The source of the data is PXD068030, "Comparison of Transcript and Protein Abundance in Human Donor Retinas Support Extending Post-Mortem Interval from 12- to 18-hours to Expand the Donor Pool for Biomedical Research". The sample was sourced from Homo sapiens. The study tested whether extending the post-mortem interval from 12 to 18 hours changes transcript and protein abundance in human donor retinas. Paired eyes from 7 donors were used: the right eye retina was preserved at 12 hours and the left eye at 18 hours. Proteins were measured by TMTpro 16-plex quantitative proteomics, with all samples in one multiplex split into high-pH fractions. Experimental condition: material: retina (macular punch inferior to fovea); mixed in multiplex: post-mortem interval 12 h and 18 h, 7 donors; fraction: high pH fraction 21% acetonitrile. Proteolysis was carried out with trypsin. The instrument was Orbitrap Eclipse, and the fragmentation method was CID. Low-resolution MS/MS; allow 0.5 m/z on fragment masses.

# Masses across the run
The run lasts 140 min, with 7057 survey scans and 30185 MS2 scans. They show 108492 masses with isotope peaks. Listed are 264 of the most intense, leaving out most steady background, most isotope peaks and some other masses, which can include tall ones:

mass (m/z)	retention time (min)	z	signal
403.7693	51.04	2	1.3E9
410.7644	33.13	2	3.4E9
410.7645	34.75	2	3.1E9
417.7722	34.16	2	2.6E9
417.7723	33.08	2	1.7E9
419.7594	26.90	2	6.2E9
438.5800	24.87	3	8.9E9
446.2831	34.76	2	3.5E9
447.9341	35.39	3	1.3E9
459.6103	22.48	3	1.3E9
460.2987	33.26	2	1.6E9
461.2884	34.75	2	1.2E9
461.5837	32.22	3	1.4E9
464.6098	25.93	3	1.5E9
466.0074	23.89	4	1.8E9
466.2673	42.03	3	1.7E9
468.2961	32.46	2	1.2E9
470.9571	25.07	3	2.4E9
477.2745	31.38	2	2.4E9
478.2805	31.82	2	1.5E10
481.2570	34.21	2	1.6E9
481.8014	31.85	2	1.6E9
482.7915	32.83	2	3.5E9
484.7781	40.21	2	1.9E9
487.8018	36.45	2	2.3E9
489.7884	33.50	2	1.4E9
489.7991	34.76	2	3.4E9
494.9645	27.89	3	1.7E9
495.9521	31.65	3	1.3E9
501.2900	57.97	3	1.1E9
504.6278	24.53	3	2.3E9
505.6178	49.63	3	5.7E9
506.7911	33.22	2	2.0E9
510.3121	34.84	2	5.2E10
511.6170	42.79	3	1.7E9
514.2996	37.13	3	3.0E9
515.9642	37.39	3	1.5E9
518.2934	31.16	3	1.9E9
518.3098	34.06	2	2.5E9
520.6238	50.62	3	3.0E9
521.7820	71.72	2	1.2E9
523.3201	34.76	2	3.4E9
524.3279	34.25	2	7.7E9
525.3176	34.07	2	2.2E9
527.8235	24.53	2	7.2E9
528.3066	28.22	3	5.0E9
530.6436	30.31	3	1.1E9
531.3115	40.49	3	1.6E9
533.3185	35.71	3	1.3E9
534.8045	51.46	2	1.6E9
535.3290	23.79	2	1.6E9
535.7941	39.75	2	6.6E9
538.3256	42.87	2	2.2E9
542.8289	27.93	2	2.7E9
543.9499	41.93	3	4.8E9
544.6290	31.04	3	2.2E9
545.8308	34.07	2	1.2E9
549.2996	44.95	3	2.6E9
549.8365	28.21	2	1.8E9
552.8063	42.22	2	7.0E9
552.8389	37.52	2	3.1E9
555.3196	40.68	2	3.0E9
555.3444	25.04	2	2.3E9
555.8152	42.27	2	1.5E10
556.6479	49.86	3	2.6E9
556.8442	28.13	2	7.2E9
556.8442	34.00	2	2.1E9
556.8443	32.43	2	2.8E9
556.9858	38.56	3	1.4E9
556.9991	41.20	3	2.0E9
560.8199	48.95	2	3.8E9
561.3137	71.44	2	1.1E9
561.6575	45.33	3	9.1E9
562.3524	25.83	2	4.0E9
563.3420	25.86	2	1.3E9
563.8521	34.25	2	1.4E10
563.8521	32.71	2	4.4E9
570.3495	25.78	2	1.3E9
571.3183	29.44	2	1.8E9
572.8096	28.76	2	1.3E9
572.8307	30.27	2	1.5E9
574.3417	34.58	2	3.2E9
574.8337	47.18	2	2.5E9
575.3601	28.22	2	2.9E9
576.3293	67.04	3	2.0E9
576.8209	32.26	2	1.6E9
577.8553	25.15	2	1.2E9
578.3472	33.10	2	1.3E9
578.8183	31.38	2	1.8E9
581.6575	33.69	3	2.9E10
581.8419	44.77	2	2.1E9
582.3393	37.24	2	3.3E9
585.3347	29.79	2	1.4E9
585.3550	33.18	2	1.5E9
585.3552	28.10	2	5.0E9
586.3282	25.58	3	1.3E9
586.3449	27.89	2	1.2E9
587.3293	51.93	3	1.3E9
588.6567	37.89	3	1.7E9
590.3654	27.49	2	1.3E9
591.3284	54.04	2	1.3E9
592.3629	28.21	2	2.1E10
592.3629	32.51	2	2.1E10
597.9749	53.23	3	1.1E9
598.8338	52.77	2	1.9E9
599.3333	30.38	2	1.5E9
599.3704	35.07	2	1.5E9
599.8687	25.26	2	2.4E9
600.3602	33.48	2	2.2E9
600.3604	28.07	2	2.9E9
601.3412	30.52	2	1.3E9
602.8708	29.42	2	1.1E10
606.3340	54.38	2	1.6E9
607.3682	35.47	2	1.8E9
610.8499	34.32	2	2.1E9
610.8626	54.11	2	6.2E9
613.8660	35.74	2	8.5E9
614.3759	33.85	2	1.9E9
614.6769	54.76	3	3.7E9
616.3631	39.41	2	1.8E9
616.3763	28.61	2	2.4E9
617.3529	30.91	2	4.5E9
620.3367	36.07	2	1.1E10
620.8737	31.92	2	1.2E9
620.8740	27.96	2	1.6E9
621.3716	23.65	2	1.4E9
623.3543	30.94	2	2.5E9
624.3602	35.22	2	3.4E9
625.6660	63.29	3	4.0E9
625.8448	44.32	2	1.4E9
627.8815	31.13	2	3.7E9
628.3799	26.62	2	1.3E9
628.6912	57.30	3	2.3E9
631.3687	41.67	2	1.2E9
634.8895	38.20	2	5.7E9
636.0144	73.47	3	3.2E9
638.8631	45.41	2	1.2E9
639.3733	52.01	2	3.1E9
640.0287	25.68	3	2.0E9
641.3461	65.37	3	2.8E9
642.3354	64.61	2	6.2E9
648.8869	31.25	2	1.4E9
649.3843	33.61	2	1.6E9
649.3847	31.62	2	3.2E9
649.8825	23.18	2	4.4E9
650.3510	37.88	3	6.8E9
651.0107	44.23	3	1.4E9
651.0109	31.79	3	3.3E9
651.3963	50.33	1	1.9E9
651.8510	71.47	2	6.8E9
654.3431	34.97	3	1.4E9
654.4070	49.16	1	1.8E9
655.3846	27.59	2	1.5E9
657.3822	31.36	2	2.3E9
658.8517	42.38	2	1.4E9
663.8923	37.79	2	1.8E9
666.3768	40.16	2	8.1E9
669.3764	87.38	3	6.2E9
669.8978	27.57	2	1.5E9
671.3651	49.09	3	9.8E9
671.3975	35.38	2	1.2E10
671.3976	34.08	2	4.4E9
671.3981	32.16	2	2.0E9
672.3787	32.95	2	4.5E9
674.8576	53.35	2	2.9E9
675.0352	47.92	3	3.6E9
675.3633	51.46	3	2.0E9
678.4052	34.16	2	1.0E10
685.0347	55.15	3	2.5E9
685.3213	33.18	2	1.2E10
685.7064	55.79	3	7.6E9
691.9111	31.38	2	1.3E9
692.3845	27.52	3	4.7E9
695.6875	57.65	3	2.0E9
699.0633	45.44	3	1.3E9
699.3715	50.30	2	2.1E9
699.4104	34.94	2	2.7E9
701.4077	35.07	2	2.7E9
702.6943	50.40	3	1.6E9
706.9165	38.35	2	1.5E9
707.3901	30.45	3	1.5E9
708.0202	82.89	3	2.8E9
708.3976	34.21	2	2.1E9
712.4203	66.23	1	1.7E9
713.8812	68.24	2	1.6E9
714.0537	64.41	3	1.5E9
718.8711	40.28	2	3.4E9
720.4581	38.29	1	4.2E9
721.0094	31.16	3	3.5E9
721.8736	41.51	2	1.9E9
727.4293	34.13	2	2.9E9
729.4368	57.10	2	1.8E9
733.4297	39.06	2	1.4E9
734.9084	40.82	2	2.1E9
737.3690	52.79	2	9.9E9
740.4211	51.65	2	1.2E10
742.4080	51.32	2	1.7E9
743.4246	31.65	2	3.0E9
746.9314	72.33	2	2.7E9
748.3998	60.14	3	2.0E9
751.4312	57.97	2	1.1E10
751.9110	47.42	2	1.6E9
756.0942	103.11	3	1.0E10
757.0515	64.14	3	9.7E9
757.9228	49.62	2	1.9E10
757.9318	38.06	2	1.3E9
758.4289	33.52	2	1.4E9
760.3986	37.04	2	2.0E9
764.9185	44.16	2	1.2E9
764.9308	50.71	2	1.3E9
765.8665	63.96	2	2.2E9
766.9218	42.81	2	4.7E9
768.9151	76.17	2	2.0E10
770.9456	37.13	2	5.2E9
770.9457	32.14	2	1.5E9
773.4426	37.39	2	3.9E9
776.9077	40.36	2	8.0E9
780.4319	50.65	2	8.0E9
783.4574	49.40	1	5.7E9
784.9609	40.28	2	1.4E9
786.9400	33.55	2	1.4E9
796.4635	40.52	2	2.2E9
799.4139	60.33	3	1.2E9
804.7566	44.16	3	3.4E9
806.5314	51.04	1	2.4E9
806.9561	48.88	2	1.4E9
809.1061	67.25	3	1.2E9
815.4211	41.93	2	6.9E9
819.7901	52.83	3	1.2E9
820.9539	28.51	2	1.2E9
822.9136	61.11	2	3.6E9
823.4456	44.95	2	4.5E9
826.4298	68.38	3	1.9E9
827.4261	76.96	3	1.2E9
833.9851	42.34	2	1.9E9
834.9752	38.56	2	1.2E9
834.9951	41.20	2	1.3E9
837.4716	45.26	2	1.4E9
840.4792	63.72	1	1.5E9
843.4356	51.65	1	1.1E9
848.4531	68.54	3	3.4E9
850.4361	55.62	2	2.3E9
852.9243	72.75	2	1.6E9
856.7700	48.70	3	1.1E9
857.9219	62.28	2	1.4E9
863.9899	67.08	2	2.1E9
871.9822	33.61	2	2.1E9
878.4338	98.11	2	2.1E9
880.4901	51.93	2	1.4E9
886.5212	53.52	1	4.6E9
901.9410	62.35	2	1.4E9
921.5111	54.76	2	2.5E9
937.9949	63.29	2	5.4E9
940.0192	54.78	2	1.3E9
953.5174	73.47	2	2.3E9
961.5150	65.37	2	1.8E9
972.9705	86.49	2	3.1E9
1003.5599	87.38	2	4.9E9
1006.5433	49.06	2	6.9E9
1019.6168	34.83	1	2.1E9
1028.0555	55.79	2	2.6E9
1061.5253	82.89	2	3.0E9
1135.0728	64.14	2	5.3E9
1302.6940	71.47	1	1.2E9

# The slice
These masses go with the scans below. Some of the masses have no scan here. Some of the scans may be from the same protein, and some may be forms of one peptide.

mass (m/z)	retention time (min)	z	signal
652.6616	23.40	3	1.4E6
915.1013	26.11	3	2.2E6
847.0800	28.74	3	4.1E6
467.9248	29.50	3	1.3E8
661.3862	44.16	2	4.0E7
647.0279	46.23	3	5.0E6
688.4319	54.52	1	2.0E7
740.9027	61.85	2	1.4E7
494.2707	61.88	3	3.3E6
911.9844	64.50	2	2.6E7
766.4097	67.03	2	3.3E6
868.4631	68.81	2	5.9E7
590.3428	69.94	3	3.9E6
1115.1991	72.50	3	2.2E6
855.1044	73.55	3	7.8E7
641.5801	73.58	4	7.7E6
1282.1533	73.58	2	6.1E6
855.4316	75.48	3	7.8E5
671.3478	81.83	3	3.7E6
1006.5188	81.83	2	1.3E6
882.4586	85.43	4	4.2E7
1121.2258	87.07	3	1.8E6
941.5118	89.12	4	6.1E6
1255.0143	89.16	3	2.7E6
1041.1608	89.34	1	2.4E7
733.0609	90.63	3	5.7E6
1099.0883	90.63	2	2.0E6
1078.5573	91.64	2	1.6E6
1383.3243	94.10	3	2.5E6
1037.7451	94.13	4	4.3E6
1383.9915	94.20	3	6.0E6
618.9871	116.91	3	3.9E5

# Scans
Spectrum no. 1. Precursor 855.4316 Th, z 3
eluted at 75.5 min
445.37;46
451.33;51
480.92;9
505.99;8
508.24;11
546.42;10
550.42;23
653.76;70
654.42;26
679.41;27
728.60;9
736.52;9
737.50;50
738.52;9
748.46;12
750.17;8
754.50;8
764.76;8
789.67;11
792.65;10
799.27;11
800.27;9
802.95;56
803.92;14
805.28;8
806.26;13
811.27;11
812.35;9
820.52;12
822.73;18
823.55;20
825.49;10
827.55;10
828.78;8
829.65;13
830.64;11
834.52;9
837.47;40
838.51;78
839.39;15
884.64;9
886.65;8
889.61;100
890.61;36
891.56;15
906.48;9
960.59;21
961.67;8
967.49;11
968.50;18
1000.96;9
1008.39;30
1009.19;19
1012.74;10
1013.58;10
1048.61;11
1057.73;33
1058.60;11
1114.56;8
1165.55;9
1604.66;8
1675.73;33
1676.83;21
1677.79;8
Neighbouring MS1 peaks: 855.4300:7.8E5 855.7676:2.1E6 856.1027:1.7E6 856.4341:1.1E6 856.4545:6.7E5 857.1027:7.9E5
Peak identities: y1 = 451.33 | y2 = 550.42 | y3 = 679.41 | y4 = 792.65 | y5 = 889.61 | y5++ = 445.37 | y6 = 960.59 | y6++ = 480.92 | y7++ = 546.42 | y11++ = 799.27 | b5 = 748.46 | b6 = 805.28 | b7 = 968.50 | b11++ = 737.50 | b12 = 1604.66 | b12++ = 802.95 | b13 = 1675.73 | b13++ = 838.51 | b14++ = 886.65 | b16++ = 1008.39 | b17++ = 1057.73 | b17-H2O++ = 1048.61 | y5 isotope = 890.61 | y6 isotope = 961.67 | b13 isotope = 1676.83
ID: (tmtpro)-AAN(deam)DAGYFNDEMAPIEVK(tmtpro)
Probability: 0.55
Alternative assignments: (tmtpro)-AANDAGYFN(deam)DEMAPIEVK(tmtpro) 0.40
From: 3-ketoacyl-CoA thiolase, mitochondrial (ACAA2, P42765)

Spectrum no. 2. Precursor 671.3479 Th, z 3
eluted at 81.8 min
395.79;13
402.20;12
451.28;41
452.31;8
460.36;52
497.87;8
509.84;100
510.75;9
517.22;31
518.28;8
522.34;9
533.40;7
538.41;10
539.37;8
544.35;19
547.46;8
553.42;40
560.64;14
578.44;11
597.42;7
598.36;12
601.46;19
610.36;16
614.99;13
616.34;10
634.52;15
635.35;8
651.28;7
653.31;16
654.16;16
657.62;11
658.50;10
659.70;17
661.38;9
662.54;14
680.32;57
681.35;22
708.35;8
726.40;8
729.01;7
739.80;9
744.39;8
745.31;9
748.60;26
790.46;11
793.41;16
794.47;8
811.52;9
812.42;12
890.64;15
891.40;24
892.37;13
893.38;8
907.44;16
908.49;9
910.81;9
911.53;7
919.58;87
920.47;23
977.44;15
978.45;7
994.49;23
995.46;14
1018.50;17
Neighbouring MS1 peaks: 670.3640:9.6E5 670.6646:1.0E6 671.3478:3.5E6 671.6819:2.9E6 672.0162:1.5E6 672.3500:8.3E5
Peak identities: y3 = 402.20 | y4 = 517.22 | y5 = 680.32 | y6 = 793.41 | y7 = 907.44 | y8 = 994.49 | y8++ = 497.87 | y9++ = 547.46 | b2 = 533.40 | b3 = 661.38 | b4 = 790.46 | b5++ = 460.36 | b6 = 1018.50 | b6++ = 509.84 | b7++ = 553.42 | b8++ = 610.36 | b10++ = 748.60 | b13++ = 919.58 | b8-H2O++ = 601.46 | y4 isotope = 518.28 | y5 isotope = 681.35 | y6 isotope = 794.47 | y7 isotope = 908.49 | y8 isotope = 995.46
ID: (tmtpro)-DLQEEVSNLYN(deam)NIR
Probability: 0.90
Alternative assignments: (tmtpro)-DLQEEVSNLYNN(deam)IR 0.05
From: E3 UFM1-protein ligase 1 (UFL1, O94874)

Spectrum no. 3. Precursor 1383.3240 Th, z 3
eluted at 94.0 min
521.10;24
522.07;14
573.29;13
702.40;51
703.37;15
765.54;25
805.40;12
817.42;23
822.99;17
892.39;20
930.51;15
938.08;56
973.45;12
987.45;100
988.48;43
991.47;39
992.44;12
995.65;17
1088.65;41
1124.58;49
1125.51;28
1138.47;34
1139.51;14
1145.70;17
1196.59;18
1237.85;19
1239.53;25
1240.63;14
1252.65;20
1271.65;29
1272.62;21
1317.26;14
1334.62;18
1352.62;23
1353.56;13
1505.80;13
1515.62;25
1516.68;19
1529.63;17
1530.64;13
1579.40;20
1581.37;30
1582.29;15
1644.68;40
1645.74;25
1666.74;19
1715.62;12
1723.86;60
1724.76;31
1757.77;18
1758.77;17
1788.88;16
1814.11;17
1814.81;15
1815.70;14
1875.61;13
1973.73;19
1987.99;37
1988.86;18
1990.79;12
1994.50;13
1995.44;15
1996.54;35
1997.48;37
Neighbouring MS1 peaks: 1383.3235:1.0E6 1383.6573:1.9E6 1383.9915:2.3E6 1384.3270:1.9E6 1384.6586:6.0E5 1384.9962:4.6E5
Peak identities: y5 = 573.29 | y6 = 702.40 | y7 = 817.42 | y8 = 930.51 | y9 = 987.45 | y10 = 1124.58 | y11 = 1271.65 | y13 = 1529.63 | y13++ = 765.54 | y14 = 1644.68 | y16++ = 938.08 | y17++ = 995.65 | y19++ = 1088.65 | y20++ = 1145.70 | y23++ = 1317.26 | y26++ = 1505.80 | y27++ = 1579.40 | b5 = 805.40 | b6 = 892.39 | b7 = 991.47 | b8 = 1138.47 | b9 = 1239.53 | b10 = 1352.62 | b11 = 1515.62 | b13 = 1757.77 | b25++ = 1581.37 | b27++ = 1666.74 | b28++ = 1723.86 | b7-H2O = 973.45 | b10-H2O = 1334.62 | b30-H2O++ = 1814.81 | y14++ or b12++ = 822.99 | y22++ or b20++ = 1252.65 | y6 isotope = 703.37 | y9 isotope = 988.48 | b7 isotope = 992.44 | y10 isotope = 1125.51 | b8 isotope = 1139.51 | b9 isotope = 1240.63 | y11 isotope = 1272.62 | b10 isotope = 1353.56 | b11 isotope = 1516.68 | y13 isotope = 1530.64 | y14 isotope = 1645.74 | b13 isotope = 1758.77
ID: (tmtpro)-SGQNNSVFTLYELTNGEDTEDEEFHGLDEATLLR
Probability: 0.99
Alternative assignments: nothing close
From: Vacuolar protein-sorting-associated protein 25 (VPS25, Q9BRG1)

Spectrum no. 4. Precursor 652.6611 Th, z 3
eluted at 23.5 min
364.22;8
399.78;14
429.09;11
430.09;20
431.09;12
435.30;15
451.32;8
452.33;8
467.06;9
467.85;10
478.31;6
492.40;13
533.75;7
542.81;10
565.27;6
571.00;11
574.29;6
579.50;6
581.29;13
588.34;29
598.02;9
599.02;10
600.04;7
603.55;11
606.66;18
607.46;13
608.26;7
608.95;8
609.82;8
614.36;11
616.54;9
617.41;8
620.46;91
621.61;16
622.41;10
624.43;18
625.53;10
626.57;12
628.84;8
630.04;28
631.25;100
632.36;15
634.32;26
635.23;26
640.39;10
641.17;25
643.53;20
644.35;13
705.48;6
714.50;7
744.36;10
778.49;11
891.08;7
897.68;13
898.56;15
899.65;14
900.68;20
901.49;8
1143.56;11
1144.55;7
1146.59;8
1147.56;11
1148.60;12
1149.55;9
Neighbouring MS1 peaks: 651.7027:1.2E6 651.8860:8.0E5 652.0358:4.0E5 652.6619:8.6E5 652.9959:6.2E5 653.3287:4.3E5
Peak identities: y6 = 744.36 | b3 = 614.36 | b4++ = 364.22 | b5++ = 399.78 | b6++ = 435.30 | b7++ = 492.40 | b8++ = 542.81 | b11++ = 714.50 | b12++ = 778.49 | y8-H2O++ = 478.31 | b8-H2O++ = 533.75 | b9-H2O++ = 598.02 | b11-H2O++ = 705.48
ID: (tmtpro)-HTALAANTQSQQNMH
Probability: 0.99
Alternative assignments: nothing close
From: WD repeat-containing protein 7 (WDR7, Q9Y4E6)

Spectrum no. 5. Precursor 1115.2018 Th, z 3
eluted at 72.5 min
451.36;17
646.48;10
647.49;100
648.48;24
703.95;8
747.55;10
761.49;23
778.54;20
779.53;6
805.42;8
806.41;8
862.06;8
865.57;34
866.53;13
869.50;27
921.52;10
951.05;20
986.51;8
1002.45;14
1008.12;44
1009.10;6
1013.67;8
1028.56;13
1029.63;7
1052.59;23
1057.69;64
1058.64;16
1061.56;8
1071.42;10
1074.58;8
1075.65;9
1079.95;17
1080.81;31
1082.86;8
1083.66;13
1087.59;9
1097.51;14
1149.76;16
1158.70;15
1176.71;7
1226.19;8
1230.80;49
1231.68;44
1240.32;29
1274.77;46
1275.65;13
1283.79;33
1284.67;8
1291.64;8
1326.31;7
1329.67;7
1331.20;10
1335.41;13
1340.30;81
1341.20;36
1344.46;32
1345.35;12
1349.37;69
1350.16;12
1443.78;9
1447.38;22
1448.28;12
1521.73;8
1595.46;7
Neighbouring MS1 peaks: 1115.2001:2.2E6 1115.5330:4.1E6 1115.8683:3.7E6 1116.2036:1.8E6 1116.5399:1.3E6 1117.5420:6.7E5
Peak identities: y1 = 451.36 | y3 = 647.49 | y4 = 778.54 | y5 = 865.57 | y6 = 1028.56 | y9 = 1329.67 | y10 = 1443.78 | b4 = 747.55 | b6 = 1013.67 | b7 = 1176.71 | b8 = 1291.64 | b8++ = 646.48 | b9++ = 703.95 | b10 = 1521.73 | b12++ = 869.50 | b13++ = 951.05 | b14++ = 1008.12 | b15++ = 1057.69 | b18++ = 1240.32 | b19++ = 1283.79 | b20++ = 1349.37 | b22++ = 1447.38 | y16-H2O++ = 1075.65 | b17-H2O++ = 1149.76 | b19-H2O++ = 1274.77 | b20-H2O++ = 1340.30 | y4-NH3 or b10++ = 761.49 | b17++ or b7-H2O = 1158.70 | y18++ or y8 = 1230.80 | y3 isotope = 648.48 | y4 isotope = 779.53 | y6 isotope = 1029.63
ID: (tmtpro)-TLLDHEYDDDSEYNVDSYSMPVK(tmtpro)
Probability: 0.99
Alternative assignments: nothing close
From: Clavesin-2 (CLVS2, Q5SYC1)

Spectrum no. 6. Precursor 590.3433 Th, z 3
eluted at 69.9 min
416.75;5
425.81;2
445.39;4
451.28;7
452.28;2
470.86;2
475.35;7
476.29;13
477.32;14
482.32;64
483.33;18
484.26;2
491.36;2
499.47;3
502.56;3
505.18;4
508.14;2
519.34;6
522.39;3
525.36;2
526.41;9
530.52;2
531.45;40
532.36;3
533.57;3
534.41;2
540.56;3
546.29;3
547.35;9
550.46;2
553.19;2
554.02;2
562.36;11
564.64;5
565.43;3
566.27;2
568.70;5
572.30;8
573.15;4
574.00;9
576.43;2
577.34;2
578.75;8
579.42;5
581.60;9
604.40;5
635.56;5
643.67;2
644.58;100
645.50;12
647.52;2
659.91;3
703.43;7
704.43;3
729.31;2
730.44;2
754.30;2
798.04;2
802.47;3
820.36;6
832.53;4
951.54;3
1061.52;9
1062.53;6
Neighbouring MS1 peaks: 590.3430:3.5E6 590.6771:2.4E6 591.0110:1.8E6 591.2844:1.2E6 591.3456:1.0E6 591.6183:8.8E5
Peak identities: y4 = 482.32 | b2 = 505.18 | b3 = 604.40 | b4 = 703.43 | b5 = 832.53 | b8 = 1061.52 | b8++ = 531.45 | b10++ = 644.58 | a2 = 477.32 | a3 = 576.43 | y4 isotope = 483.33 | b4 isotope = 704.43 | b8 isotope = 1062.53
ID: (tmtpro)-EAVVEGDGILPPLR
Probability: 0.90
Alternative assignments: nothing close
From: Zinc finger CCCH-type with G patch domain-containing protein (ZGPAT, Q8N5A5)

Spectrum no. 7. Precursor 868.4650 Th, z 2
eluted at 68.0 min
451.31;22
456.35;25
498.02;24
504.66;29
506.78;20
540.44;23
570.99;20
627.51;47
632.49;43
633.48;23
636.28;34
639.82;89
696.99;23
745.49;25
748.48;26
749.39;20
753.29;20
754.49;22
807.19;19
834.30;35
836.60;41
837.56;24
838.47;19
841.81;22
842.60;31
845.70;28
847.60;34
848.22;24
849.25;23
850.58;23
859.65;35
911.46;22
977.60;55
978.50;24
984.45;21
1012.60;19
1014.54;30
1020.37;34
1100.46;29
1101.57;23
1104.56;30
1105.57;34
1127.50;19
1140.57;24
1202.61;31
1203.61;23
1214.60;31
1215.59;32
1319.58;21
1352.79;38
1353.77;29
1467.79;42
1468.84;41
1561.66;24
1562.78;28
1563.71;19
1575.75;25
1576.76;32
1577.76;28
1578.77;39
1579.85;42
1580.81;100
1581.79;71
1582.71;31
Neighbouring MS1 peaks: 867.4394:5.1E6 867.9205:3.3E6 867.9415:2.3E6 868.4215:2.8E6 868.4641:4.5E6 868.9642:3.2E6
Peak identities: b4 = 748.48 | b5 = 911.46 | b6 = 1012.60 | b7 = 1140.57 | b9 = 1352.79 | b10 = 1467.79 | b11 = 1580.81 | b11-H2O = 1562.78 | prec-H2O++ = 859.65 | b9 isotope = 1353.77 | b10 isotope = 1468.84 | b11-H2O isotope = 1563.71 | b11 isotope = 1581.79
ID: (tmtpro)-TEVNYTQLVDLH
Probability: 0.60
Alternative assignments: nothing close
From: Phospholipid hydroperoxide glutathione peroxidase GPX4 (GPX4, P36969), if the peptide is right

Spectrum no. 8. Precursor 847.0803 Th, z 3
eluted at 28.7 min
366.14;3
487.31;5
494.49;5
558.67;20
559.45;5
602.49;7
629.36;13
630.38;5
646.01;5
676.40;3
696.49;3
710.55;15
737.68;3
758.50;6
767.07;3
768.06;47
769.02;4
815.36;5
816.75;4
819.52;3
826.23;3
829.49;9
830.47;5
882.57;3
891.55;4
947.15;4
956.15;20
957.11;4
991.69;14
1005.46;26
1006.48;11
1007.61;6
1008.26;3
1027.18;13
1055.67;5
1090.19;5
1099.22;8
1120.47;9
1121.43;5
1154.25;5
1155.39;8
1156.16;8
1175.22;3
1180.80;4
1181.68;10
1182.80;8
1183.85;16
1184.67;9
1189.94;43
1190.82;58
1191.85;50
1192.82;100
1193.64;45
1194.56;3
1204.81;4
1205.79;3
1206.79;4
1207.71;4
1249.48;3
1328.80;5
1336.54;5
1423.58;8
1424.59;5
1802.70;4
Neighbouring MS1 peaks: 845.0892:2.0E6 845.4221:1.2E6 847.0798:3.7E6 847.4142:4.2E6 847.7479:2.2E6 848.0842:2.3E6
Peak identities: y5 = 487.31 | y7 = 629.36 | y8 = 758.50 | y10 = 1005.46 | y11 = 1120.47 | y12 = 1249.48 | y13 = 1336.54 | y14 = 1423.58 | y17 = 1802.70 | b1 = 737.68 | b4++ = 558.67 | b5++ = 602.49 | b6++ = 646.01 | b7++ = 710.55 | b8++ = 768.06 | b10++ = 891.55 | b11++ = 956.15 | b12++ = 991.69 | b13++ = 1027.18 | b14++ = 1055.67 | b15++ = 1099.22 | b10-H2O++ = 882.57 | b11-H2O++ = 947.15 | b15-H2O++ = 1090.19 | y7 isotope = 630.38 | y10 isotope = 1006.48 | y11 isotope = 1121.43 | y14 isotope = 1424.59
ID: (tmtpro)-K(tmtpro)SYESSEDC(cam)SEAAGSPAR
Probability: 0.99
Alternative assignments: nothing close
From: RNA demethylase ALKBH5 (ALKBH5, Q6P6C2)

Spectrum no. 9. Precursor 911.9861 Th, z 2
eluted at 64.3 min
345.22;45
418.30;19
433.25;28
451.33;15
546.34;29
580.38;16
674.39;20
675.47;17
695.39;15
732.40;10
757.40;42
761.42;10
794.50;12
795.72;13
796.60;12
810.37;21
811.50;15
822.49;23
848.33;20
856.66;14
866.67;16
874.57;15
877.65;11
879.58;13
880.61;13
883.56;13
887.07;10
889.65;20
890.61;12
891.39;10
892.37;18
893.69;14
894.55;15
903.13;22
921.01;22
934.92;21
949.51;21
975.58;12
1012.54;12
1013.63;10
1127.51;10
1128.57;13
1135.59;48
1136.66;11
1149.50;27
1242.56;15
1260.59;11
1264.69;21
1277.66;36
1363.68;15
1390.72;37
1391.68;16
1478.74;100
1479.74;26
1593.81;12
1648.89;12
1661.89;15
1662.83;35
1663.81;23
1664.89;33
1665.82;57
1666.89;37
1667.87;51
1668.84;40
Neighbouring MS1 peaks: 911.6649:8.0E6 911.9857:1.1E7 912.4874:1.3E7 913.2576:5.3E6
Peak identities: y3 = 345.22 | y7 = 848.33 | y8 = 949.51 | y10 = 1149.50 | y11 = 1277.66 | y12 = 1390.72 | b1 = 433.25 | b2 = 546.34 | b3 = 674.39 | b4 = 761.42 | b5 = 874.57 | b6 = 975.58 | b7 = 1135.59 | b8 = 1264.69 | b9 = 1363.68 | b10 = 1478.74 | b12 = 1648.89 | y11-NH3 = 1260.59 | prec-H2O++ = 903.13 | b7 isotope = 1136.66 | y12 isotope = 1391.68 | b10 isotope = 1479.74
ID: (tmtpro)-QIQSLTC(cam)EVDGLR
Probability: 0.99
Alternative assignments: nothing close
From: Peripherin (PRPH, P41219)

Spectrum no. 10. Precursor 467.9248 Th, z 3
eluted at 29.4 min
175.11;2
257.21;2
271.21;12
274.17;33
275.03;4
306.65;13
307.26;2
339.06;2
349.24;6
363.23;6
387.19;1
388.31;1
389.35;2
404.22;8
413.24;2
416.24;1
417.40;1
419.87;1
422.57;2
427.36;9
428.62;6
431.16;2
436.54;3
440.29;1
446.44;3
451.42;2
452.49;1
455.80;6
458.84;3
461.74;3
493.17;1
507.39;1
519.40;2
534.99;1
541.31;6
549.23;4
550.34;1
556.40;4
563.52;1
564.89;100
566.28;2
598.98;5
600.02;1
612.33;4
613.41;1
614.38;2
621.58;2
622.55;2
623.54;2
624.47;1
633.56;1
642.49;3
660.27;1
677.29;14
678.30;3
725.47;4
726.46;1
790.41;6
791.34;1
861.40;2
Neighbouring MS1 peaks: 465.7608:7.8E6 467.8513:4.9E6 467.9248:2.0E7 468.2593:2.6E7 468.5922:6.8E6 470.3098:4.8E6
Peak identities: y2 = 274.17 | y4 = 549.23 | y5 = 677.29 | y6 = 790.41 | y7 = 861.40 | b1 = 404.22 | b2 = 541.31 | b2++ = 271.21 | b3 = 612.33 | b3++ = 306.65 | b4 = 725.47 | b4++ = 363.23 | b5++ = 427.36 | b7++ = 564.89 | b8++ = 614.38 | y2-NH3 = 257.21 | y4 isotope = 550.34 | b3 isotope = 613.41 | y5 isotope = 678.30 | b4 isotope = 726.46 | y6 isotope = 791.34
ID: (tmtpro)-VHAIQC(cam)DVR
Probability: 0.99
Alternative assignments: nothing close
From: 2,4-dienoyl-CoA reductase [(3E)-enoyl-CoA-producing], mitochondrial (DECR1, Q16698)

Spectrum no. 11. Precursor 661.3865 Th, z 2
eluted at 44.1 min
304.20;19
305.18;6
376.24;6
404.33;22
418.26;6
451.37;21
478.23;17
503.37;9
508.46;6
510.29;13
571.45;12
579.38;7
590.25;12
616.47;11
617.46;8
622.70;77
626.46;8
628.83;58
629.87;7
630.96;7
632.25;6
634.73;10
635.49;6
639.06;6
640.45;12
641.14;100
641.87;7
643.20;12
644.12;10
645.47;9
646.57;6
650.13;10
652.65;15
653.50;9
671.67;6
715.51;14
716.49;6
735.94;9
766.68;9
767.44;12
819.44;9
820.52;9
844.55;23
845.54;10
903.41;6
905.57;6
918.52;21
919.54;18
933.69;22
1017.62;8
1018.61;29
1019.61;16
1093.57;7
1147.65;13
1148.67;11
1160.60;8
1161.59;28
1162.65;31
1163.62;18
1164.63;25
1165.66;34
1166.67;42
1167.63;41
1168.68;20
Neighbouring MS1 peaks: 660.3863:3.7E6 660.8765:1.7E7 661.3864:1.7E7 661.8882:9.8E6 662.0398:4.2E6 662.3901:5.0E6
Peak identities: y2 = 304.20 | y4 = 478.23 | y7 = 819.44 | y8 = 918.52 | b1 = 404.33 | b2 = 503.37 | b3 = 616.47 | b4 = 715.51 | b5 = 844.55 | b7 = 1018.61 | b8 = 1147.65 | y5-NH3 = 590.25 | a1 = 376.24 | prec-H2O++ = 652.65 | b4 isotope = 716.49 | b5 isotope = 845.54 | b7 isotope = 1019.61 | b8 isotope = 1148.67
ID: (tmtpro)-VVLVESSER
Probability: 0.99
Alternative assignments: nothing close
From: Protoporphyrinogen oxidase (PPOX, P50336)

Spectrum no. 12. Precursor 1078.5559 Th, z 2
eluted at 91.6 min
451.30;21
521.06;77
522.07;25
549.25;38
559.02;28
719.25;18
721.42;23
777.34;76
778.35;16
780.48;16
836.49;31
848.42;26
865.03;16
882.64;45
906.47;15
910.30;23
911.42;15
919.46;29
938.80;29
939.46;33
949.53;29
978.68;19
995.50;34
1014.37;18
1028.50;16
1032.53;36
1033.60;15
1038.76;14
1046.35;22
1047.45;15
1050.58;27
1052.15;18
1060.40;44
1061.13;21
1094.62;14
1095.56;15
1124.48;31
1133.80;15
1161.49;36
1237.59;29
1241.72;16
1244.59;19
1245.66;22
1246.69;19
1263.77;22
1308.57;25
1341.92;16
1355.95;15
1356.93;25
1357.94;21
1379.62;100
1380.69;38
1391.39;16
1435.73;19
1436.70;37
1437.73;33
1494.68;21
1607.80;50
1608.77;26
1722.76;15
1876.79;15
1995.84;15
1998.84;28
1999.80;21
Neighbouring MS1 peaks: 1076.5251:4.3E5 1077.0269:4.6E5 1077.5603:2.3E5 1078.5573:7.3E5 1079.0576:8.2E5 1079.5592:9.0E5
Peak identities: y8 = 995.50 | y9 = 1124.48 | y10 = 1237.59 | y11 = 1308.57 | y12 = 1379.62 | y13 = 1494.68 | y14 = 1607.80 | y15 = 1722.76 | b2 = 549.25 | b4 = 777.34 | b5 = 848.42 | b6 = 919.46 | b7 = 1032.53 | b8 = 1161.49 | b9-H2O = 1244.59 | b4 isotope = 778.35 | b7 isotope = 1033.60 | y12 isotope = 1380.69 | y14 isotope = 1608.77
ID: (tmtpro)-EDIDAAIETYNLLSER
Probability: 0.99
Alternative assignments: nothing close
From: Ribonucleoside-diphosphate reductase large subunit (RRM1, P23921)

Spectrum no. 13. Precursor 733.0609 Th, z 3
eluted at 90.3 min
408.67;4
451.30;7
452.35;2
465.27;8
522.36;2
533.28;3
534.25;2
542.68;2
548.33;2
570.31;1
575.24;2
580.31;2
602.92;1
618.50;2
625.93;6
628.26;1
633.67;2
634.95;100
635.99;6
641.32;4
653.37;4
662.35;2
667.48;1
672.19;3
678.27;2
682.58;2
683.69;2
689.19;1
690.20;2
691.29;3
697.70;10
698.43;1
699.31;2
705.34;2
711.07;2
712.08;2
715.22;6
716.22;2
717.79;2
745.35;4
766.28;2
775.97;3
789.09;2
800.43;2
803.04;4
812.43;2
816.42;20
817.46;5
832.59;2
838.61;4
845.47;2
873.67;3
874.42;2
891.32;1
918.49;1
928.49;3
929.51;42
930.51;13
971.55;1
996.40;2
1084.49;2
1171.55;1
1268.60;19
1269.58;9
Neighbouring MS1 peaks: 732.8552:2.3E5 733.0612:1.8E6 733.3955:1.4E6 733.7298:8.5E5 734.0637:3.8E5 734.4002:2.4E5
Peak identities: y9 = 1084.49 | y10 = 1171.55 | y11 = 1268.60 | y11++ = 634.95 | y12++ = 691.29 | b2 = 533.28 | b4 = 745.35 | b5 = 816.42 | b6 = 929.51 | b6++ = 465.27 | b10++ = 662.35 | b13++ = 832.59 | y11-H2O++ = 625.93 | b10-H2O++ = 653.37 | b5 isotope = 817.46 | b6 isotope = 930.51 | y11 isotope = 1269.58
ID: (tmtpro)-LDPDAIPSPIQVIEDDR
Probability: 0.99
Alternative assignments: nothing close
From: Protein transport protein Sec24C (SEC24C, P53992)

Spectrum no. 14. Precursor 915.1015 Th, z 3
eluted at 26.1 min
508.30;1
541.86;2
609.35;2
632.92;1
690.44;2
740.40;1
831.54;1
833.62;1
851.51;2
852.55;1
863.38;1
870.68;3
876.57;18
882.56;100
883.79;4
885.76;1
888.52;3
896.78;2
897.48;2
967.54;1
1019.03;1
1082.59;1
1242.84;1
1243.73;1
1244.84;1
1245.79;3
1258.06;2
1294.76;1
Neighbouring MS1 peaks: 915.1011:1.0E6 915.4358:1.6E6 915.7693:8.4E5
Peak identities: y10++ = 690.44 | y14-H3PO4++ = 897.48 | prec-H3PO4+++ = 882.56
ID: (tmtpro)-K(tmtpro)DDDS(ph)DDESQSSHTGK(tmtpro)
Probability: 0.95
Alternative assignments: nothing close
From: E3 UFM1-protein ligase 1 (UFL1, O94874)

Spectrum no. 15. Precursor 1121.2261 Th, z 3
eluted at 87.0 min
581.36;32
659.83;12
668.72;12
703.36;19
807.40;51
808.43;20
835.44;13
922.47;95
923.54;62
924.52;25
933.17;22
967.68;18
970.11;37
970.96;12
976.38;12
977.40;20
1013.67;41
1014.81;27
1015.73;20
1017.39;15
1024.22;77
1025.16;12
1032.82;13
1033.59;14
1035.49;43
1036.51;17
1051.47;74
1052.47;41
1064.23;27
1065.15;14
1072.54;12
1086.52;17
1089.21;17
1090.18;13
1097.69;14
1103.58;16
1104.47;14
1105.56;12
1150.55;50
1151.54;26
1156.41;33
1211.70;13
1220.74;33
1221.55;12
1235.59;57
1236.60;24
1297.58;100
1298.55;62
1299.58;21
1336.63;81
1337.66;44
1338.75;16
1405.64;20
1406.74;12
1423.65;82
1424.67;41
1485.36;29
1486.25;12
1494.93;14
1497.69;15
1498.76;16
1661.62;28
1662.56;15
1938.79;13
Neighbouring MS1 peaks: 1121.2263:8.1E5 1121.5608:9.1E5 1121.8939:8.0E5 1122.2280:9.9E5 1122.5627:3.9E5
Peak identities: y7 = 807.40 | y8 = 922.47 | y9 = 1051.47 | y10 = 1150.55 | y11 = 1297.58 | y13 = 1497.69 | y17 = 1938.79 | y17++ = 970.11 | y18++ = 1013.67 | y19++ = 1064.23 | b5 = 835.44 | b7 = 1035.49 | b9 = 1235.59 | b10 = 1336.63 | b11 = 1423.65 | b15++ = 933.17 | b16++ = 976.38 | b19++ = 1156.41 | b4-NH3 = 703.36 | b7-H2O = 1017.39 | b16-H2O++ = 967.68 | b17-H2O++ = 1024.22 | b18-H2O++ = 1097.69 | b25-H2O++ = 1485.36 | b20-H2O++ or y22-H2O++ = 1211.70 | y22++ or b20++ = 1220.74 | b11-H2O or y26-H2O++ = 1405.64 | y7 isotope = 808.43 | y8 isotope = 923.54 | b7 isotope = 1036.51 | y9 isotope = 1052.47 | y10 isotope = 1151.54 | b9 isotope = 1236.60 | y11 isotope = 1298.55 | b10 isotope = 1337.66 | b11 isotope = 1424.67 | y13 isotope = 1498.76
ID: (tmtpro)-QTADDSLSLTSPNTESIFVEDPYTASLR
Probability: 0.90
Alternative assignments: nothing close
From: Rho guanine nucleotide exchange factor 18 (ARHGEF18, Q6ZSZ5)

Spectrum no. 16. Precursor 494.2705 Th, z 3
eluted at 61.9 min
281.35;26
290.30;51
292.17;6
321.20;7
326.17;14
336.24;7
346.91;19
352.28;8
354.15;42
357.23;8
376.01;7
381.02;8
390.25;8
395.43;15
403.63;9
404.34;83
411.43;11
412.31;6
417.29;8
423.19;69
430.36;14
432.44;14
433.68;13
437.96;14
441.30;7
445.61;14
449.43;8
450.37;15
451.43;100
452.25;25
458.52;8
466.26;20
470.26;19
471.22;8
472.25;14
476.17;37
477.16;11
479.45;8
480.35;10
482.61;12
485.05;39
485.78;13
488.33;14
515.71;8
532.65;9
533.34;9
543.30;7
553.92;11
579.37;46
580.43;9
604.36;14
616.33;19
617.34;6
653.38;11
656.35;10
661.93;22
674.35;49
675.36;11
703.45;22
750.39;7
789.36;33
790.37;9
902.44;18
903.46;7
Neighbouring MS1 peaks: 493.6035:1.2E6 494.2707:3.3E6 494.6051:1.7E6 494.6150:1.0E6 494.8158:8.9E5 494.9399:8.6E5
Peak identities: y1 = 451.43 | y2 = 579.37 | y2++ = 290.30 | y3++ = 346.91 | y4++ = 404.34 | y6++ = 553.92 | y7++ = 604.36 | y8++ = 661.93 | b6 = 674.35 | b7 = 789.36 | b7++ = 395.43 | b8 = 902.44 | b9++ = 515.71 | b4-H2O = 357.23 | b5-H2O = 470.26 | b6-H2O = 656.35 | y1 isotope = 452.25 | b5-H2O isotope = 471.22 | y2 isotope = 580.43 | b6 isotope = 675.36 | b7 isotope = 790.37 | b8 isotope = 903.46
ID: SADTLWDIQK(tmtpro)
Probability: 0.99
Alternative assignments: nothing close
From: L-lactate dehydrogenase B chain (LDHB, P07195)

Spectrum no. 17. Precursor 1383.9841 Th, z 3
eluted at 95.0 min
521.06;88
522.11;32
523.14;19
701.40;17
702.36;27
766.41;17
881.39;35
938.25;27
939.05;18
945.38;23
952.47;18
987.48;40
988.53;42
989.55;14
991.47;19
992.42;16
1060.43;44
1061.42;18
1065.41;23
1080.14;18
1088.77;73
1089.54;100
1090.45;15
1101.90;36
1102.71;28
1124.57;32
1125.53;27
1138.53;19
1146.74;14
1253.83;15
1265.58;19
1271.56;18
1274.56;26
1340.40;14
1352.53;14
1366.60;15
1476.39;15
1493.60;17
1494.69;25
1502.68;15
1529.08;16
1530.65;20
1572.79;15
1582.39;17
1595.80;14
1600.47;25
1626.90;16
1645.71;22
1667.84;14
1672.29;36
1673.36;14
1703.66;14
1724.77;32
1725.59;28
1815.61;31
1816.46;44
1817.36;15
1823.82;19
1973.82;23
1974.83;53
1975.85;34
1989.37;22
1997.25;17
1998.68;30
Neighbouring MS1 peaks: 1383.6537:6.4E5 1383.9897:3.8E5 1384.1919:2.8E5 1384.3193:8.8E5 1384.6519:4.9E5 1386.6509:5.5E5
Peak identities: no assignments
ID: unidentified

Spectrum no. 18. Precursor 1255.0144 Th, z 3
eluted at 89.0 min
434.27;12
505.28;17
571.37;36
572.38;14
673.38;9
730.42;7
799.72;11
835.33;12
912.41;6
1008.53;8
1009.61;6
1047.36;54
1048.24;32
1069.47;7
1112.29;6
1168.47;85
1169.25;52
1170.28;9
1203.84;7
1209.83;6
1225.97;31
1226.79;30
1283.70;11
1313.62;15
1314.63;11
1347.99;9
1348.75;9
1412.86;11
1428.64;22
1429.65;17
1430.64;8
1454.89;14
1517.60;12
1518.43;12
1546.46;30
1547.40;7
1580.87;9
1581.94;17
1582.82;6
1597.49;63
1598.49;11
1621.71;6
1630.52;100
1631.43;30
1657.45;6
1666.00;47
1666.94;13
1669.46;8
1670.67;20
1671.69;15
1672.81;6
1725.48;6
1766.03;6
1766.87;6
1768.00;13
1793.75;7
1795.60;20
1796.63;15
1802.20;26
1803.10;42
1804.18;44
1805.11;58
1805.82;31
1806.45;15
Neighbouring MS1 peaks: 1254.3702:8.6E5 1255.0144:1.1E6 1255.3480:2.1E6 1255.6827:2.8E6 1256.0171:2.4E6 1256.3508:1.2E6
Peak identities: y5 = 571.37 | y9 = 1008.53 | y15++ = 799.72 | y16++ = 835.33 | y20++ = 1047.36 | y22++ = 1168.47 | y23++ = 1225.97 | y24++ = 1283.70 | y25++ = 1347.99 | y28++ = 1517.60 | b1 = 434.27 | b2 = 505.28 | b4 = 673.38 | b5 = 730.42 | b8 = 1069.47 | b10 = 1313.62 | b11 = 1428.64 | b13 = 1670.67 | b14 = 1768.00 | y15-NH3 = 1580.87 | a7 = 912.41 | y5 isotope = 572.38 | y9 isotope = 1009.61 | b10 isotope = 1314.63 | b13 isotope = 1671.69
ID: (tmtpro)-EAPAGPLEEDDLEPLTLAPAPAPRPPQDLIGLR
Probability: 0.99
Alternative assignments: nothing close
From: Symplekin (SYMPK, Q92797)

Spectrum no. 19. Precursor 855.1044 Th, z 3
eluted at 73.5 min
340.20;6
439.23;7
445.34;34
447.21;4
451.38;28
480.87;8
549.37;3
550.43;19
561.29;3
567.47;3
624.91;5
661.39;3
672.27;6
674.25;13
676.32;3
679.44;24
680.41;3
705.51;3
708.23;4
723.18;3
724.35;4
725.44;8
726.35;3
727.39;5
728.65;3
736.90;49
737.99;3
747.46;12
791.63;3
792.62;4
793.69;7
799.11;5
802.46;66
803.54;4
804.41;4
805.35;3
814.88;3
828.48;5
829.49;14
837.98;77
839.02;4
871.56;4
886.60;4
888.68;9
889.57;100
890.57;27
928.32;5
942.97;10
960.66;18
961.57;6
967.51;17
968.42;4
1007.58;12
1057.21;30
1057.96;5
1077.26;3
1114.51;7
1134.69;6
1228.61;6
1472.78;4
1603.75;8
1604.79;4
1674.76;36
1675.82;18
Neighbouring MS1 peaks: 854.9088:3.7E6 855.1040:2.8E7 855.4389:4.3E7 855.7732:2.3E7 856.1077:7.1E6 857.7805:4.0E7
Peak identities: y1 = 451.38 | y2 = 550.43 | y3 = 679.44 | y4 = 792.62 | y5 = 889.57 | y5++ = 445.34 | y6 = 960.66 | y6++ = 480.87 | y10++ = 725.44 | y11++ = 799.11 | b2 = 447.21 | b3 = 561.29 | b4 = 676.32 | b5 = 747.46 | b7 = 967.51 | b8 = 1114.51 | b9 = 1228.61 | b10++ = 672.27 | b11 = 1472.78 | b11++ = 736.90 | b12 = 1603.75 | b12++ = 802.46 | b13 = 1674.76 | b13++ = 837.98 | b14++ = 886.60 | b15++ = 942.97 | b16++ = 1007.58 | b17++ = 1057.21 | y3-H2O = 661.39 | y3 isotope = 680.41 | y5 isotope = 890.57 | y6 isotope = 961.57 | b7 isotope = 968.42 | b12 isotope = 1604.79 | b13 isotope = 1675.82
ID: (tmtpro)-AANDAGYFNDEMAPIEVK(tmtpro)
Probability: 0.99
Alternative assignments: nothing close
From: 3-ketoacyl-CoA thiolase, mitochondrial (ACAA2, P42765)

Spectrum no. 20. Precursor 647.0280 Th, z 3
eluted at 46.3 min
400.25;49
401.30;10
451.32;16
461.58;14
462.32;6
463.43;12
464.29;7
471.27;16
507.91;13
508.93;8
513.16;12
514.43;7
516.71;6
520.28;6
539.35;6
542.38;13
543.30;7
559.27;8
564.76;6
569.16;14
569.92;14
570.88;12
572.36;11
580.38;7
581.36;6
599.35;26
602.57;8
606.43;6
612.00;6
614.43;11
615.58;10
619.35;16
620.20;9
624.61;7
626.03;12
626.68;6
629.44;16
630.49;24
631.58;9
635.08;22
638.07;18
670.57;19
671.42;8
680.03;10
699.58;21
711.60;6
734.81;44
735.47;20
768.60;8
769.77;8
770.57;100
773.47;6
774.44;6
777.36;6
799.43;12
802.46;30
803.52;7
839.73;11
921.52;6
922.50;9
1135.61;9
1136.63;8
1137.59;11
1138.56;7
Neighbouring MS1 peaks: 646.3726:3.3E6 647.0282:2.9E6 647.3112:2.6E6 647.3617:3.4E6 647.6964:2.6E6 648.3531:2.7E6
Peak identities: y4 = 400.25 | y5 = 471.27 | y6 = 542.38 | y7 = 599.35 | y9 = 799.43 | y13 = 1137.59 | b5 = 802.46 | b12++ = 699.58 | b13++ = 734.81 | b14++ = 770.57 | y4 isotope = 401.30 | b5 isotope = 803.52 | y13 isotope = 1138.56
ID: (tmtpro)-LQGQAPGALEAGAAPAGR
Probability: 0.90
Alternative assignments: nothing close
From: Zinc finger CCCH-type with G patch domain-containing protein (ZGPAT, Q8N5A5)

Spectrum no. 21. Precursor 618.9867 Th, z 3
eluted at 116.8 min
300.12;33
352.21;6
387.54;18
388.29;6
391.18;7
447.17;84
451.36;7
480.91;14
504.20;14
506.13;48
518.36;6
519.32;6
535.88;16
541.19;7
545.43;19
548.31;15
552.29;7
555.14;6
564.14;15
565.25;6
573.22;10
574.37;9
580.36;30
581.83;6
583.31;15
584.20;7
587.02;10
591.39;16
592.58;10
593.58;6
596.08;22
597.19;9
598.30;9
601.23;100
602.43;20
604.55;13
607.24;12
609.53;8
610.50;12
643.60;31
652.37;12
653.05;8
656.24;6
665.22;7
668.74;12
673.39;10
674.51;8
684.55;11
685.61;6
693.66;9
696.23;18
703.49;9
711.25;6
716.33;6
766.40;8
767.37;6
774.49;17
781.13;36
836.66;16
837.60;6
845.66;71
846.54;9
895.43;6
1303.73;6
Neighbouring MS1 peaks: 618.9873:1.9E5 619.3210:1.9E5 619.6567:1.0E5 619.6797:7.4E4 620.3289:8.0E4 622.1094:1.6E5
Peak identities: y4 = 552.29 | y5 = 665.22 | y6 = 766.40 | y7 = 895.43 | b3 = 604.55 | b4 = 703.49 | b5 = 774.49 | b6++ = 480.91 | b7++ = 545.43 | b8++ = 596.08 | b9 = 1303.73 | b9++ = 652.37 | b10++ = 716.33 | b11++ = 781.13 | b12++ = 845.66 | b8-H2O++ = 587.02 | b9-H2O++ = 643.60 | b12-H2O++ = 836.66 | a2 = 447.17
ID: (tmtpro)-AVEVAWETLQEEF
Probability: 0.90
Alternative assignments: nothing close
From: Dynamin-like GTPase OPA1, mitochondrial (OPA1, O60313)

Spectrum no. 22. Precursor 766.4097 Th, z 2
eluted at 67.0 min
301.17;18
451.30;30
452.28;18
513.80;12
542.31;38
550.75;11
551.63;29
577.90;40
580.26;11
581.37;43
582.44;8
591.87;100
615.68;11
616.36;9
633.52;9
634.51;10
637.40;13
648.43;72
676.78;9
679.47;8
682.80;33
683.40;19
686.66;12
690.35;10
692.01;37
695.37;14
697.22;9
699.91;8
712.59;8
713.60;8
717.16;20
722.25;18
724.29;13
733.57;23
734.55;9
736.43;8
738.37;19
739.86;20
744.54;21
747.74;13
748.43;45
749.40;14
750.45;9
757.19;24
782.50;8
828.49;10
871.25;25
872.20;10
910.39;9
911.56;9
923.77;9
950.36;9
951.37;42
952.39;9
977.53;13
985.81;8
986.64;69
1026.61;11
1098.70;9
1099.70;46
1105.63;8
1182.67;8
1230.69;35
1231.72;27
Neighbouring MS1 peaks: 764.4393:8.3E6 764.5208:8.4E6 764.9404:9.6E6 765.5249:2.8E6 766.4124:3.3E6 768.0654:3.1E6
Peak identities: no assignments
ID: unassigned

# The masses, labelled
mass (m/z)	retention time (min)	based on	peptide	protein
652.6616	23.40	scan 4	(tmtpro)-HTALAANTQSQQNMH	WDR7
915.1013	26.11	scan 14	(tmtpro)-K(tmtpro)DDDS(ph)DDESQSSHTGK(tmtpro)	UFL1
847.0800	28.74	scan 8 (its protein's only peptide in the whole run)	(tmtpro)-K(tmtpro)SYESSEDC(cam)SEAAGSPAR	ALKBH5 (rests on one peptide)
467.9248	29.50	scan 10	(tmtpro)-VHAIQC(cam)DVR	DECR1
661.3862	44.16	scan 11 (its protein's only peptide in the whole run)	(tmtpro)-VVLVESSER	PPOX (rests on one peptide)
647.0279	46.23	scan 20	(tmtpro)-LQGQAPGALEAGAAPAGR	ZGPAT
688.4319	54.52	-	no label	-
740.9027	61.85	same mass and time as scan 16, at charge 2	SADTLWDIQK(tmtpro)	LDHB
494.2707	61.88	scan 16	SADTLWDIQK(tmtpro)	LDHB
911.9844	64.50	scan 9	(tmtpro)-QIQSLTC(cam)EVDGLR	PRPH
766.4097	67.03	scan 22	no label	-
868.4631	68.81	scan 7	(tmtpro)-TEVNYTQLVDLH (uncertain)	GPX4, if the peptide is right
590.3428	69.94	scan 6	(tmtpro)-EAVVEGDGILPPLR	ZGPAT
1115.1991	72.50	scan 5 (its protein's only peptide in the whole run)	(tmtpro)-TLLDHEYDDDSEYNVDSYSMPVK(tmtpro)	CLVS2 (rests on one peptide)
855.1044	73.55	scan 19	(tmtpro)-AANDAGYFNDEMAPIEVK(tmtpro)	ACAA2
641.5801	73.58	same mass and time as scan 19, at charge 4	(tmtpro)-AANDAGYFNDEMAPIEVK(tmtpro)	ACAA2
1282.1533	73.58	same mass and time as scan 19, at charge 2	(tmtpro)-AANDAGYFNDEMAPIEVK(tmtpro)	ACAA2
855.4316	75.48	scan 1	(tmtpro)-AAN(deam)DAGYFNDEMAPIEVK(tmtpro) (site uncertain)	ACAA2
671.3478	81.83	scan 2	(tmtpro)-DLQEEVSNLYN(deam)NIR (site uncertain)	UFL1
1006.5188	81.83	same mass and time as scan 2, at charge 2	(tmtpro)-DLQEEVSNLYN(deam)NIR (site uncertain)	UFL1
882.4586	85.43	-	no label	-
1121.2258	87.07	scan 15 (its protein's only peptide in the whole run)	(tmtpro)-QTADDSLSLTSPNTESIFVEDPYTASLR	ARHGEF18 (rests on one peptide)
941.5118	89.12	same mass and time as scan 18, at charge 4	(tmtpro)-EAPAGPLEEDDLEPLTLAPAPAPRPPQDLIGLR	SYMPK
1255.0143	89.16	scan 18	(tmtpro)-EAPAGPLEEDDLEPLTLAPAPAPRPPQDLIGLR	SYMPK
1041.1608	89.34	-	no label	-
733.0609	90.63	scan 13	(tmtpro)-LDPDAIPSPIQVIEDDR	SEC24C
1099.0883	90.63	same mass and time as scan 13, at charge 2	(tmtpro)-LDPDAIPSPIQVIEDDR	SEC24C
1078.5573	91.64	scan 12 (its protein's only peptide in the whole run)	(tmtpro)-EDIDAAIETYNLLSER	RRM1 (rests on one peptide)
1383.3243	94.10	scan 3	(tmtpro)-SGQNNSVFTLYELTNGEDTEDEEFHGLDEATLLR	VPS25
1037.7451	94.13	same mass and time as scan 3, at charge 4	(tmtpro)-SGQNNSVFTLYELTNGEDTEDEEFHGLDEATLLR	VPS25
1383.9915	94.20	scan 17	no label	-
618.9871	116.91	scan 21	(tmtpro)-AVEVAWETLQEEF	OPA1

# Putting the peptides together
- Scans 2 and 14: 2 peptides of E3 UFM1-protein ligase 1 (UFL1, O94874). These scans cover residues 454-469 and 539-552 of its 794 residues.
- Scans 6 and 20: 2 peptides of Zinc finger CCCH-type with G patch domain-containing protein (ZGPAT, Q8N5A5). These scans cover residues 257-270 and 422-439 of its 531 residues.